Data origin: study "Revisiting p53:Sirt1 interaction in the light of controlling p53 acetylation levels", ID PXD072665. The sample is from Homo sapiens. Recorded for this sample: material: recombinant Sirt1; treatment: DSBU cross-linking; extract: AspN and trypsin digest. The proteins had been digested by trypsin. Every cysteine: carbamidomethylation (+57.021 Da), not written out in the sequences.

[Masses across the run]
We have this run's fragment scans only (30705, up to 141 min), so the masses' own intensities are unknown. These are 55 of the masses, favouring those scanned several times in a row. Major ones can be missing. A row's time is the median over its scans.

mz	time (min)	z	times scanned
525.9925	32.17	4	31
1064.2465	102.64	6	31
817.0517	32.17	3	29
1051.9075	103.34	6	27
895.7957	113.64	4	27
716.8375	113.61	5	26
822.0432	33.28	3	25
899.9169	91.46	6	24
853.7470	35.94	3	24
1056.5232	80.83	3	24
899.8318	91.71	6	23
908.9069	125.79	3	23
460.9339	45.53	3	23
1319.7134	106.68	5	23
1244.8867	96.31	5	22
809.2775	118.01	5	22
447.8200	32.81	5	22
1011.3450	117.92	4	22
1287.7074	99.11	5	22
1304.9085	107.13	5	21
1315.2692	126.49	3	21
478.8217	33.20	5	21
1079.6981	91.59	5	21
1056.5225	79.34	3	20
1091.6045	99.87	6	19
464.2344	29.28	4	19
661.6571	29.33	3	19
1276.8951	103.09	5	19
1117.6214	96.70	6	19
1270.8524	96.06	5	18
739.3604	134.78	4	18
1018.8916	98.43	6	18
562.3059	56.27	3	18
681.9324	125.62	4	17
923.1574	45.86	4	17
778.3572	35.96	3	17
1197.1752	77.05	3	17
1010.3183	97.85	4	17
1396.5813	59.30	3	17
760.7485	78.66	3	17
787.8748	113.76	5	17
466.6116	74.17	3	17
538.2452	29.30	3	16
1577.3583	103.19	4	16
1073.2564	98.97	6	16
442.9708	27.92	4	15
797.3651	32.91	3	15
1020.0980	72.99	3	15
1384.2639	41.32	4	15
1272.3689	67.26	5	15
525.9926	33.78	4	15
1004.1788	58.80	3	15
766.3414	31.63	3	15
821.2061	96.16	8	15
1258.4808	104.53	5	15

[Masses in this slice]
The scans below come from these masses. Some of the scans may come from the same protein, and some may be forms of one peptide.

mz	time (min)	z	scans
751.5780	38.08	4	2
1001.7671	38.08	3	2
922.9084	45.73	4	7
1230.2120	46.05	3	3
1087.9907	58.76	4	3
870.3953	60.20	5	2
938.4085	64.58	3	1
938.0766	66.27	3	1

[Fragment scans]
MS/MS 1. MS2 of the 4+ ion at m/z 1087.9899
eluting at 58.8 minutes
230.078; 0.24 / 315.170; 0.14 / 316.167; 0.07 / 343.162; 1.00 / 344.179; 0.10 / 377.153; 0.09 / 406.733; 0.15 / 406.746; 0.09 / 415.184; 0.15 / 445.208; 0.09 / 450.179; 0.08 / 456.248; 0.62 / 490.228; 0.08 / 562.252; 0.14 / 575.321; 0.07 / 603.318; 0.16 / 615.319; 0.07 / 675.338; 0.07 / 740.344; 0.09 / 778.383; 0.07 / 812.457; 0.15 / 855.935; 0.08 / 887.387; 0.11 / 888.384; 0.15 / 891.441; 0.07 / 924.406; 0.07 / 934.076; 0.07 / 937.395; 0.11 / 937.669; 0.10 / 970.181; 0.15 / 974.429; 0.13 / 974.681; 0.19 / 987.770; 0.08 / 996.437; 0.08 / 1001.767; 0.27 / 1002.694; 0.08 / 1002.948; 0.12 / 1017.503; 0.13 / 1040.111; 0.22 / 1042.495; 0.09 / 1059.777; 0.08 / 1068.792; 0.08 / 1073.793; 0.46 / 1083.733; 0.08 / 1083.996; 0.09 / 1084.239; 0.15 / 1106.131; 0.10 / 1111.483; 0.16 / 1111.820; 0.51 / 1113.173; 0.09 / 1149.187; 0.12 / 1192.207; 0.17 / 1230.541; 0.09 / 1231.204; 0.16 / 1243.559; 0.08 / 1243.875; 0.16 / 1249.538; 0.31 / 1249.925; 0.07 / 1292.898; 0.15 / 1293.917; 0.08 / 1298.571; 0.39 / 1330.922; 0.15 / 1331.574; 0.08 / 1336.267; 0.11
Annotation: [(812.457, "y6"), (406.733, "y6(2+)"), (855.935, "y15(2+)"), (1042.495, "y18(2+)"), (1331.574, "y23(2+)"), (1001.767, "y26(3+)"), (1040.111, "y27(3+)"), (1073.793, "y28(3+)"), (1111.483, "y29(3+)"), (1149.187, "y30(3+)"), (1192.207, "y31(3+)"), (1230.541, "y32(3+)"), (1249.538, "y33(3+)"), (1298.571, "y34(3+)"), (1336.267, "y35(3+)"), (230.078, "b2"), (343.162, "b3"), (456.248, "b4"), (603.318, "b5"), (1017.503, "b9"), (887.387, "b8-17"), (315.170, "a3"), (575.321, "a5"), (1083.733, "prec-17(4+)"), (415.184, "int GDEI"), (1111.820, "y29(3+) isotope")]
Ranking:
- DNLLFGDEIITN(deam)GFHSCESDEEDRASHASSSDWTPRPR - moderate
- DNLLFGDEIITNGFHSCESDEEDRASHASSSDWTPRPR picked at isotope +1 - very low
The 1 Da shift has two readings: isotope or deamidation.
Protein: NAD-dependent protein deacetylase sirtuin-1 (SIRT1, Q96EB6), if the peptide is right

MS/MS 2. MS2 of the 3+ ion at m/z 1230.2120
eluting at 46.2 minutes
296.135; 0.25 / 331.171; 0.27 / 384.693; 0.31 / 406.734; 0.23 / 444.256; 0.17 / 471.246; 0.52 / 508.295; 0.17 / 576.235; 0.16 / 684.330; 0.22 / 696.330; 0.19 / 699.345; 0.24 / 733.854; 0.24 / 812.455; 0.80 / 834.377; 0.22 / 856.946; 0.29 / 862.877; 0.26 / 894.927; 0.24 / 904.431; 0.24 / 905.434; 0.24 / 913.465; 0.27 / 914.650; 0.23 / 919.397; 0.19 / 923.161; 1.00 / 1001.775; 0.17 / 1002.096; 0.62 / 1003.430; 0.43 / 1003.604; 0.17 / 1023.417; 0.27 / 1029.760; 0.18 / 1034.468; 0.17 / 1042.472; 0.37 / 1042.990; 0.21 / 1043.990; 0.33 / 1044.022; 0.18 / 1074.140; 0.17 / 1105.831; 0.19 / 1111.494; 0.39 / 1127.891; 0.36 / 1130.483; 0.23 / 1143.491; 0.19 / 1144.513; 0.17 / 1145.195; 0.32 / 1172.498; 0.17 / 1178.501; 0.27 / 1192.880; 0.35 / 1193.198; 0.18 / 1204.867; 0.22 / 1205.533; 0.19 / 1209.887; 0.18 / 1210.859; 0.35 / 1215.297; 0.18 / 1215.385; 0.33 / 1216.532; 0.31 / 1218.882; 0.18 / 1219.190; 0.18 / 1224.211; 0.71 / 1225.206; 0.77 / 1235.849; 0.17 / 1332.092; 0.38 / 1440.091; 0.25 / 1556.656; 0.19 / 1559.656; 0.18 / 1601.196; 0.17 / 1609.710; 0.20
Annotation: [(812.455, "y6"), (406.734, "y6(2+)"), (1042.472, "y18(2+)"), (1143.491, "y20(2+)"), (1609.710, "y28(2+)"), (471.246, "b4"), (508.295, "y4-17"), (733.854, "y13-17(2+)"), (904.431, "y16-18(2+)"), (1601.196, "y28-17(2+)"), (1224.211, "prec-18(3+)"), (296.135, "int ASH")]
Ranking:
- DEIITNGFHSCESDEEDRASHASSSDWTPRPR - low
Protein: NAD-dependent protein deacetylase sirtuin-1 (SIRT1, Q96EB6), if the peptide is right

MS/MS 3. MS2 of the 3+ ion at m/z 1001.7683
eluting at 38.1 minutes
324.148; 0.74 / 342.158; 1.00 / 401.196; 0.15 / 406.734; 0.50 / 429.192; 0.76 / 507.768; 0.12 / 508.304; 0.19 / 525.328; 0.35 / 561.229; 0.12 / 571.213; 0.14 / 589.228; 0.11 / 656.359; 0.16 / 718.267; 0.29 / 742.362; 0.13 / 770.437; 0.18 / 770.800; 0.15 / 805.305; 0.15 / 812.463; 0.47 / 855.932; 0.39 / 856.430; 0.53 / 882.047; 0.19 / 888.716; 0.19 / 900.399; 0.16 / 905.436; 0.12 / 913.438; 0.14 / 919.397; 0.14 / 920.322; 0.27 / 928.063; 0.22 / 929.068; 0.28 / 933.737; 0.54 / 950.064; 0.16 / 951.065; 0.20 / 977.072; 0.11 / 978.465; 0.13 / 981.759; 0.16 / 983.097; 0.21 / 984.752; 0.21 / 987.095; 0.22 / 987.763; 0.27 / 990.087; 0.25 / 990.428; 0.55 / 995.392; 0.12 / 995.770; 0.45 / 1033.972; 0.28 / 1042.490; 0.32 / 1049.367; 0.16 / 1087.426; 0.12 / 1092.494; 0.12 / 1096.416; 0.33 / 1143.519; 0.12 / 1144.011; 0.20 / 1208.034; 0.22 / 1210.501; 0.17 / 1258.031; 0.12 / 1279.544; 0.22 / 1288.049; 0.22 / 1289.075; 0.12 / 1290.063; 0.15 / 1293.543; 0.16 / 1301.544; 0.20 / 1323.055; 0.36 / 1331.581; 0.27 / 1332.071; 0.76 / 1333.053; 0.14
Annotation: [(525.328, "y4"), (812.463, "y6"), (406.734, "y6(2+)"), (507.768, "y8(2+)"), (742.362, "y13(2+)"), (855.932, "y15(2+)"), (913.438, "y16(2+)"), (1042.490, "y18(2+)"), (1143.519, "y20(2+)"), (1208.034, "y21(2+)"), (1288.049, "y22(2+)"), (1331.581, "y23(2+)"), (933.737, "y24(3+)"), (342.158, "b3"), (429.192, "b4"), (589.228, "b5"), (718.267, "b6"), (805.305, "b7"), (920.322, "b8"), (1049.367, "b9"), (995.392, "b18(2+)"), (1096.416, "b20(2+)"), (508.304, "y4-17"), (1033.972, "y18-17(2+)"), (1279.544, "y22-17(2+)"), (1323.055, "y23-17(2+)"), (324.148, "b3-18"), (571.213, "b5-18"), (1087.426, "b20-18(2+)"), (401.196, "a4"), (561.229, "a5"), (995.770, "prec-18(3+)"), (856.430, "y15(2+) isotope"), (1144.011, "y20(2+) isotope")]
Ranking:
- GFHSCESDEEDRASHASSSDWTPRPR - very high
Protein: NAD-dependent protein deacetylase sirtuin-1 (SIRT1, Q96EB6)

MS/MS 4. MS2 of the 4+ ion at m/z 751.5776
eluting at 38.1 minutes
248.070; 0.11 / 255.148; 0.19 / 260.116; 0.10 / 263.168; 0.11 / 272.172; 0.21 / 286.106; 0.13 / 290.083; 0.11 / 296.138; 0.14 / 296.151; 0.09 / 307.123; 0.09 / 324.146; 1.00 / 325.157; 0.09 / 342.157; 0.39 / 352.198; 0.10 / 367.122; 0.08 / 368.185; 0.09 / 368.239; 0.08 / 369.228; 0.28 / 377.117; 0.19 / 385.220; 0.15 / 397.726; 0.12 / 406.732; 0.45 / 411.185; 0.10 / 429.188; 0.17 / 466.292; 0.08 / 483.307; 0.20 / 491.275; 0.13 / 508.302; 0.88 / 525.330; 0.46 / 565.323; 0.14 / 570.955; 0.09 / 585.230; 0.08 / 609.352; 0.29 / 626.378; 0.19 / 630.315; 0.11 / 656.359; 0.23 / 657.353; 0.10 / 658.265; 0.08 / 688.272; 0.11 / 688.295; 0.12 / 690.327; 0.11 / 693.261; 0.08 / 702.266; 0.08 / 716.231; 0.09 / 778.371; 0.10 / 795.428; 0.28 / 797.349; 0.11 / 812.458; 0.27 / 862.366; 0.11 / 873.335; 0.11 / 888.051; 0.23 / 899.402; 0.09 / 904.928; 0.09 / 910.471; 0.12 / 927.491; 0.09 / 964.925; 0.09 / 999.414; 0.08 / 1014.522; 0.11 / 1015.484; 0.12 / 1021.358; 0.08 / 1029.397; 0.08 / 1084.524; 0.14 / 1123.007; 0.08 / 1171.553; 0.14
The same neutral mass as scan 3, at another charge and at about the same time. Recurring here: scan 3's b3, b4, y4, y6 and y6(2+).
Annotation: [(272.172, "y2"), (525.330, "y4"), (263.168, "y4(2+)"), (626.378, "y5"), (812.458, "y6"), (406.732, "y6(2+)"), (927.491, "y7"), (1014.522, "y8"), (630.315, "y11(2+)"), (570.955, "y15(3+)"), (888.051, "y23(3+)"), (342.157, "b3"), (429.188, "b4"), (255.148, "y2-17"), (508.302, "y4-17"), (609.352, "y5-17"), (795.428, "y6-17"), (397.726, "y6-18(2+)"), (910.471, "y7-17"), (1084.524, "y9-17"), (1171.553, "y10-17"), (690.327, "y12-17(2+)"), (904.928, "y16-17(2+)"), (324.146, "b3-18"), (411.185, "b4-18"), (286.106, "b5-18(2+)"), (248.070, "int SC"), (290.083, "int CE"), (296.138, "int ASH"), (377.117, "int SCE")]
Ranking:
- GFHSCESDEEDRASHASSSDWTPRPR - high
Protein: NAD-dependent protein deacetylase sirtuin-1 (SIRT1, Q96EB6)

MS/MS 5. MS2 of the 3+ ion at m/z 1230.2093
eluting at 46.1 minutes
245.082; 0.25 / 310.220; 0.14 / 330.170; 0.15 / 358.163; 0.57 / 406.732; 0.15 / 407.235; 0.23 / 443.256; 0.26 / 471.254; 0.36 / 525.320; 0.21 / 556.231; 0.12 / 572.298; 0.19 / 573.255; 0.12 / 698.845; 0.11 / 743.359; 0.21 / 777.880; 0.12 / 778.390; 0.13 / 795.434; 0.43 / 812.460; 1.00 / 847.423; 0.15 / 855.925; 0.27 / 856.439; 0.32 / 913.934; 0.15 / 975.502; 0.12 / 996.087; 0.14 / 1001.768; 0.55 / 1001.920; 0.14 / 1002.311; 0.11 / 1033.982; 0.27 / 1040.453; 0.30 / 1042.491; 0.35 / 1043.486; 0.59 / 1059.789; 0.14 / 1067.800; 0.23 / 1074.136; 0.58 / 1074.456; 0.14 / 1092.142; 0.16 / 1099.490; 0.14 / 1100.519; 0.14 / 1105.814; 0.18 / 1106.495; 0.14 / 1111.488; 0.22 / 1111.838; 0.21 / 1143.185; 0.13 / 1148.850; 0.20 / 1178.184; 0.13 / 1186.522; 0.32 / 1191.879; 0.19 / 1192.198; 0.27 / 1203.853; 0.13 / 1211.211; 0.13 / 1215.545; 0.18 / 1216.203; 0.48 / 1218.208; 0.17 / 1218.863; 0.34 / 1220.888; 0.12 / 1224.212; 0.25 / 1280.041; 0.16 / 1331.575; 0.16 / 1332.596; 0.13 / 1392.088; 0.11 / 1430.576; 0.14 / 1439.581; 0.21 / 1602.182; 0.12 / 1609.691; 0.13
Against scan 3, this peptide measures about 685.32 Da heavier. Recurring here: that scan's y6, y6(2+), y15(2+), y18(2+) and y23(2+).
Annotation: [(812.460, "y6"), (406.732, "y6(2+)"), (698.845, "y12(2+)"), (777.880, "y14(2+)"), (855.925, "y15(2+)"), (1042.491, "y18(2+)"), (1331.575, "y23(2+)"), (1609.691, "y28(2+)"), (1148.850, "y30(3+)"), (245.082, "b2"), (358.163, "b3"), (471.254, "b4"), (572.298, "b5"), (743.359, "b7"), (795.434, "y6-17"), (847.423, "y15-17(2+)"), (1033.982, "y18-17(2+)"), (1430.576, "b26-17(2+)"), (330.170, "a3"), (443.256, "a4"), (1224.212, "prec-18(3+)")]
Ranking:
- DEIITNGFHSCESDEEDRASHASSSDWTPRPR - high
Protein: NAD-dependent protein deacetylase sirtuin-1 (SIRT1, Q96EB6)

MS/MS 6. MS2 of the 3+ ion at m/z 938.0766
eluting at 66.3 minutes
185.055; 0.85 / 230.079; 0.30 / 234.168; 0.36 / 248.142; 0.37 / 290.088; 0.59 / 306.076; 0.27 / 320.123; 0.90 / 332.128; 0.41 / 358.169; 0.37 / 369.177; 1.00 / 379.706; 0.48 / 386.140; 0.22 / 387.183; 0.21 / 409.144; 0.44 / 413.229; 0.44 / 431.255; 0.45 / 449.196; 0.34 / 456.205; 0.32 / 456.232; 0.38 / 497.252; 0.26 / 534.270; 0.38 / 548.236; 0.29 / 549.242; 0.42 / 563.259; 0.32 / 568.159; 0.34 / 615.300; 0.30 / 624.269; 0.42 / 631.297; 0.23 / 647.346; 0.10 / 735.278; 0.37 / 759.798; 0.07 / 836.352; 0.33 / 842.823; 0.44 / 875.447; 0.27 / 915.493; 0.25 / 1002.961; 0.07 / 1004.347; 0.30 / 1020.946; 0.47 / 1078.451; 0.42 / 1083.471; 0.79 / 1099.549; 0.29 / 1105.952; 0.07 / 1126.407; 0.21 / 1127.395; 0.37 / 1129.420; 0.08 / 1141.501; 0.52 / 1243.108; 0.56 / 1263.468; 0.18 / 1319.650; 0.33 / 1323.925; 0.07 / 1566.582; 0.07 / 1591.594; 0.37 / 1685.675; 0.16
Annotation: [(548.236, "y4"), (1126.407, "y9"), (1263.468, "y10"), (230.079, "b2")]
Ranking:
- DNLLFGDEIITNGFHSCESDEEDR - low
Protein: NAD-dependent protein deacetylase sirtuin-1 (SIRT1, Q96EB6), if the peptide is right

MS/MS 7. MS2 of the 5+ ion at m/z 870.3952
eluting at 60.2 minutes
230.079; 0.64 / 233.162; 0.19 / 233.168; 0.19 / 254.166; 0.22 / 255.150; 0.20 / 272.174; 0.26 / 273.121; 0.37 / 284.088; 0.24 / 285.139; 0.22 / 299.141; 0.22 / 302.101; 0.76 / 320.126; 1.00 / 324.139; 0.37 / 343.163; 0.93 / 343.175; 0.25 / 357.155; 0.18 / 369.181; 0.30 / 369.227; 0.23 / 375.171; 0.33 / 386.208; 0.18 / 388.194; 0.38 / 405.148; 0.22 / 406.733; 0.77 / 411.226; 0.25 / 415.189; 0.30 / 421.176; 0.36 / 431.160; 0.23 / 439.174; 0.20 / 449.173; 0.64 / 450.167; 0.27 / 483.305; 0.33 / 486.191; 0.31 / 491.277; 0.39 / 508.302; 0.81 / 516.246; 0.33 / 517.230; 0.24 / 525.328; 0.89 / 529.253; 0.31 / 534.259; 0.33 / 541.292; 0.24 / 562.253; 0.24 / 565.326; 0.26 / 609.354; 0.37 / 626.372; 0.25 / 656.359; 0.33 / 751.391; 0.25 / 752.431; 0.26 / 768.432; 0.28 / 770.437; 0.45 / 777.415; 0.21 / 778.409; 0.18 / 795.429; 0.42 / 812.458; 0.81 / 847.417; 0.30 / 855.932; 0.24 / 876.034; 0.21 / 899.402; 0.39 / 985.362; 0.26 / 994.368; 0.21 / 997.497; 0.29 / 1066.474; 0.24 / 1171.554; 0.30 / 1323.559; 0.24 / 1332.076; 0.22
Against scan 5, the neutral mass is about 659.33 Da heavier. Recurring here: that scan's y6, y6(2+) and y15(2+).
Annotation: [(272.174, "y2"), (525.328, "y4"), (626.372, "y5"), (812.458, "y6"), (406.733, "y6(2+)"), (855.932, "y15(2+)"), (230.079, "b2"), (343.163, "b3"), (255.150, "y2-17"), (508.302, "y4-17"), (609.354, "y5-17"), (795.429, "y6-17"), (997.497, "y8-17"), (1171.554, "y10-17"), (847.417, "y15-17(2+)"), (1066.474, "b19-18(2+)"), (273.121, "int TNG"), (284.088, "int GDE-18"), (302.101, "int GDE"), (320.126, "int FGD"), (343.175, "int DRA"), (386.208, "int ITNG"), (449.173, "int FGDE"), (541.292, "int WTPR")]
Ranking:
- DNLLFGDEIITNGFHSCESDEEDRASHASSSDWTPRPR - low
Protein: NAD-dependent protein deacetylase sirtuin-1 (SIRT1, Q96EB6), if the peptide is right

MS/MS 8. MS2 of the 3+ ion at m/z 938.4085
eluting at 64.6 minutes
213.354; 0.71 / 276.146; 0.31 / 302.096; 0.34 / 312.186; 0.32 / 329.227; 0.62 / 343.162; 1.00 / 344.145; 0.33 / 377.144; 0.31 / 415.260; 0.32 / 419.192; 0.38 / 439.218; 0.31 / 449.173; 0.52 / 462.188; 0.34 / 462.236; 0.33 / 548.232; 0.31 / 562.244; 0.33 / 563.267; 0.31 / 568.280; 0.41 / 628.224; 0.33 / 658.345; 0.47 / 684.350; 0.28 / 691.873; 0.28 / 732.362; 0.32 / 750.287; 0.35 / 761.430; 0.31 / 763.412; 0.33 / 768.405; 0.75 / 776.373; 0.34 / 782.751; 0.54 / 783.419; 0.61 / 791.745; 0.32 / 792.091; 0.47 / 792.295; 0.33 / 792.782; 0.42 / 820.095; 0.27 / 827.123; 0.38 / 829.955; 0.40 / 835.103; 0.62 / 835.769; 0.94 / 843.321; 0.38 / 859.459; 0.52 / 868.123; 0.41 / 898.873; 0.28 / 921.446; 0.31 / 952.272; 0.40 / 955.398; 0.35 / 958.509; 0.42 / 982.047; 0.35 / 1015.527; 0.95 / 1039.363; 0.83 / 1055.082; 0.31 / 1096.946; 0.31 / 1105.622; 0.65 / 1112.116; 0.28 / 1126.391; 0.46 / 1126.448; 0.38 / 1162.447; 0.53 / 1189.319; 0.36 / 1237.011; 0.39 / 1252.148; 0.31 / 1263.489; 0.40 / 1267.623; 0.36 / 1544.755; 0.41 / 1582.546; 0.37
Annotation: [(419.192, "y3"), (548.232, "y4"), (750.287, "y6"), (1039.363, "y8"), (1126.391, "y9"), (1582.546, "y13"), (898.873, "y15(2+)"), (955.398, "y16(2+)"), (343.162, "b3"), (1096.946, "y19-18(2+)"), (439.218, "b4-17")]
Ranking:
- DNLLFGDEIITN(deam)GFHSCESDEEDR - moderate
Protein: NAD-dependent protein deacetylase sirtuin-1 (SIRT1, Q96EB6), if the peptide is right

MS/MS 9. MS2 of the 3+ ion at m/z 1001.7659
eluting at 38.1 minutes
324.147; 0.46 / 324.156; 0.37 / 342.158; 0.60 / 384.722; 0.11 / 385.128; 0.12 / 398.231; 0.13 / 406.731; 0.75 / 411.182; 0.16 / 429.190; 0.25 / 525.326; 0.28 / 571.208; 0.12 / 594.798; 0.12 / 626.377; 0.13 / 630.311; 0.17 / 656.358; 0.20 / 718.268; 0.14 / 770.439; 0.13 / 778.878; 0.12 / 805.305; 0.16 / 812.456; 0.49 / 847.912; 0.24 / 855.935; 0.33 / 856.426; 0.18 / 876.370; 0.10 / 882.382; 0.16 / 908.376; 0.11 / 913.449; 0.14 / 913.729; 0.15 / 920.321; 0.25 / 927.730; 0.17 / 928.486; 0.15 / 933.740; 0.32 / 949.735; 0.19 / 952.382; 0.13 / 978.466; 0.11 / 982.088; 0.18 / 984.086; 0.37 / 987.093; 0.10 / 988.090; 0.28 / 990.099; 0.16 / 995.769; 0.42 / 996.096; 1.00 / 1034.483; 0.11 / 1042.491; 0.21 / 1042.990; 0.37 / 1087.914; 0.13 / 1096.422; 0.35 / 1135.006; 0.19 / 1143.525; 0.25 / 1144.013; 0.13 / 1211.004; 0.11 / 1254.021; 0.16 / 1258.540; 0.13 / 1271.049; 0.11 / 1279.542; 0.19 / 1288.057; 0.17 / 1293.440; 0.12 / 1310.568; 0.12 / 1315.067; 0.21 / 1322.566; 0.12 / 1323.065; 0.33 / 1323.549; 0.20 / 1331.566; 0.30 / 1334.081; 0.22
Same neutral mass as scan 4, at another charge and at about the same time. The peaks in common include scan 4's b3, b4, y4, y5, y6, y6(2+) and y11(2+).
Annotation: [(525.326, "y4"), (626.377, "y5"), (812.456, "y6"), (406.731, "y6(2+)"), (594.798, "y10(2+)"), (630.311, "y11(2+)"), (855.935, "y15(2+)"), (913.449, "y16(2+)"), (1042.491, "y18(2+)"), (1143.525, "y20(2+)"), (1288.057, "y22(2+)"), (1331.566, "y23(2+)"), (933.740, "y24(3+)"), (342.158, "b3"), (429.190, "b4"), (718.268, "b6"), (805.305, "b7"), (920.321, "b8"), (1293.440, "b11"), (908.376, "b16(2+)"), (1096.422, "b20(2+)"), (1135.006, "y20-17(2+)"), (1279.542, "y22-17(2+)"), (1322.566, "y23-18(2+)"), (1323.065, "y23-17(2+)"), (324.147, "b3-18"), (411.182, "b4-18"), (571.208, "b5-18"), (1087.914, "b20-17(2+)"), (995.769, "prec-18(3+)"), (996.096, "prec-17(3+)"), (385.128, "int HSC"), (1042.990, "y18(2+) isotope")]
Ranking:
- GFHSCESDEEDRASHASSSDWTPRPR - high
Protein: NAD-dependent protein deacetylase sirtuin-1 (SIRT1, Q96EB6)

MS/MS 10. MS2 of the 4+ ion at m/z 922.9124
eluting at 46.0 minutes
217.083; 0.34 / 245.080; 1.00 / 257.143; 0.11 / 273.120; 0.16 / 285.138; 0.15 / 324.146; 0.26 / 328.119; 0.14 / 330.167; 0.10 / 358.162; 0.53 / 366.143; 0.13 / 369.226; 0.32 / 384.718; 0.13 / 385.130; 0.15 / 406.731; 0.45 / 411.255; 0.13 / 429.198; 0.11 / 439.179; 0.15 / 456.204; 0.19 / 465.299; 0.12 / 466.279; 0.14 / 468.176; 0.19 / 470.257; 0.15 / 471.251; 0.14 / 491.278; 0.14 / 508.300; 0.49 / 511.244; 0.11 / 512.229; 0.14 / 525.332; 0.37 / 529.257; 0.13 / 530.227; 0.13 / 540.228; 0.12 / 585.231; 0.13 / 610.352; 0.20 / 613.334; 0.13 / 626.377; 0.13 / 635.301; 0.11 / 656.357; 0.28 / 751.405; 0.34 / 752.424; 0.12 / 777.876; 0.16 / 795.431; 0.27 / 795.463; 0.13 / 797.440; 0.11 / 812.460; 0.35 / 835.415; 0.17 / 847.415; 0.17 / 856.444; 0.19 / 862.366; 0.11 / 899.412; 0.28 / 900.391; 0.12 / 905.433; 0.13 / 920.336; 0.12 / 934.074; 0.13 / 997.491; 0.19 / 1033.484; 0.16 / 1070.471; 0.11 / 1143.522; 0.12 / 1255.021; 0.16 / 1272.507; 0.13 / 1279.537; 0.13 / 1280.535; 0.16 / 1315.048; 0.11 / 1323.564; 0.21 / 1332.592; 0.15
Same neutral mass as scan 5, at another charge and at about the same time. Recurring here: scan 5's b2, b3, b4, y6, y6(2+) and y14(2+).
Annotation: [(525.332, "y4"), (626.377, "y5"), (812.460, "y6"), (406.731, "y6(2+)"), (777.876, "y14(2+)"), (1143.522, "y20(2+)"), (245.080, "b2"), (358.162, "b3"), (471.251, "b4"), (411.255, "y3-17"), (508.300, "y4-17"), (795.431, "y6-17"), (997.491, "y8-17"), (847.415, "y15-17(2+)"), (1033.484, "y18-18(2+)"), (1279.537, "y22-17(2+)"), (217.083, "a2"), (330.167, "a3"), (257.143, "int FH-28"), (273.120, "int TNG"), (285.138, "int FH"), (385.130, "int HSC"), (456.204, "int NGFH"), (530.227, "int EEDR")]
Ranking:
- DEIITNGFHSCESDEEDRASHASSSDWTPRPR - high
Protein: NAD-dependent protein deacetylase sirtuin-1 (SIRT1, Q96EB6)

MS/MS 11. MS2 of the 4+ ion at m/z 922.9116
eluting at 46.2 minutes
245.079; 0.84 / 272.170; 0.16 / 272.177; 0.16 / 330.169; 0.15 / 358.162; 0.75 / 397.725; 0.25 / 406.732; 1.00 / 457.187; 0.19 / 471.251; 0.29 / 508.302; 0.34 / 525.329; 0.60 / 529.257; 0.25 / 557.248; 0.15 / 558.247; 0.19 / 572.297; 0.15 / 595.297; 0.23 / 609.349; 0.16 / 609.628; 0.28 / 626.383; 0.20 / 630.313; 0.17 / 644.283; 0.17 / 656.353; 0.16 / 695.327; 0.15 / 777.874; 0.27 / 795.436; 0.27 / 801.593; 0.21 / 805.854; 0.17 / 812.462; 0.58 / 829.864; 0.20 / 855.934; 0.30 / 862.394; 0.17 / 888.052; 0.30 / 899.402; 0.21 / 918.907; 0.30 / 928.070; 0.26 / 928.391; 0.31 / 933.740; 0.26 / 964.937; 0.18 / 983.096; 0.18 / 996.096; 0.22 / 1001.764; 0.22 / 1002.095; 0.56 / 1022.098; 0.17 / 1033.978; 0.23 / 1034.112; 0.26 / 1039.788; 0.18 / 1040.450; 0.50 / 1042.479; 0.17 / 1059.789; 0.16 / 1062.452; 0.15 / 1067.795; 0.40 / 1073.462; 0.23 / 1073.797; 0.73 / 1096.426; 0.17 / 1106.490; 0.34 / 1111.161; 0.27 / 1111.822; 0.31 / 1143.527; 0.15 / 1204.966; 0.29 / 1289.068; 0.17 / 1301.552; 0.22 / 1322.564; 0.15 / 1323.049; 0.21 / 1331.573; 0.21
Same precursor as scan 10 and at about the same time. The peaks in common include scan 10's b3, b4, y4, y5, y6, y6(2+), y14(2+) and y20(2+).
Annotation: [(272.170, "y2"), (525.329, "y4"), (626.383, "y5"), (812.462, "y6"), (406.732, "y6(2+)"), (630.313, "y11(2+)"), (777.874, "y14(2+)"), (855.934, "y15(2+)"), (1042.479, "y18(2+)"), (695.327, "y18(3+)"), (1143.527, "y20(2+)"), (1331.573, "y23(2+)"), (888.052, "y23(3+)"), (933.740, "y24(3+)"), (1001.764, "y26(3+)"), (1039.788, "y27(3+)"), (1073.462, "y28(3+)"), (1111.161, "y29(3+)"), (245.079, "b2"), (358.162, "b3"), (471.251, "b4"), (572.297, "b5"), (508.302, "y4-17"), (609.349, "y5-17"), (795.436, "y6-17"), (397.725, "y6-18(2+)"), (1033.978, "y18-17(2+)"), (1322.564, "y23-18(2+)"), (1323.049, "y23-17(2+)"), (330.169, "a3"), (1002.095, "y26(3+) isotope"), (1073.797, "y28(3+) isotope")]
Ranking:
- DEIITNGFHSCESDEEDRASHASSSDWTPRPR - very high
Protein: NAD-dependent protein deacetylase sirtuin-1 (SIRT1, Q96EB6)

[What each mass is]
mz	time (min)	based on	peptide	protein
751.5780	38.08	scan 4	GFHSCESDEEDRASHASSSDWTPRPR	SIRT1
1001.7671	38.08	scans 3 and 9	GFHSCESDEEDRASHASSSDWTPRPR	SIRT1
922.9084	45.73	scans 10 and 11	DEIITNGFHSCESDEEDRASHASSSDWTPRPR	SIRT1
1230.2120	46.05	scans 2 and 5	DEIITNGFHSCESDEEDRASHASSSDWTPRPR	SIRT1
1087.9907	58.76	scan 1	DNLLFGDEIITN(deam)GFHSCESDEEDRASHASSSDWTPRPR (uncertain)	SIRT1, if the peptide is right
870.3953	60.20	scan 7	DNLLFGDEIITNGFHSCESDEEDRASHASSSDWTPRPR (uncertain)	SIRT1, if the peptide is right
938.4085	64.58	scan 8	DNLLFGDEIITN(deam)GFHSCESDEEDR (uncertain)	SIRT1, if the peptide is right
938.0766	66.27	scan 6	DNLLFGDEIITNGFHSCESDEEDR (uncertain)	SIRT1, if the peptide is right

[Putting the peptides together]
- Scans 3, 4, 5, 9, 10 and 11: 2 peptides of NAD-dependent protein deacetylase sirtuin-1 (SIRT1, Q96EB6). These scans cover residues 150-181 of its 747 residues. Scans 1, 2, 6, 7 and 8 may belong here too.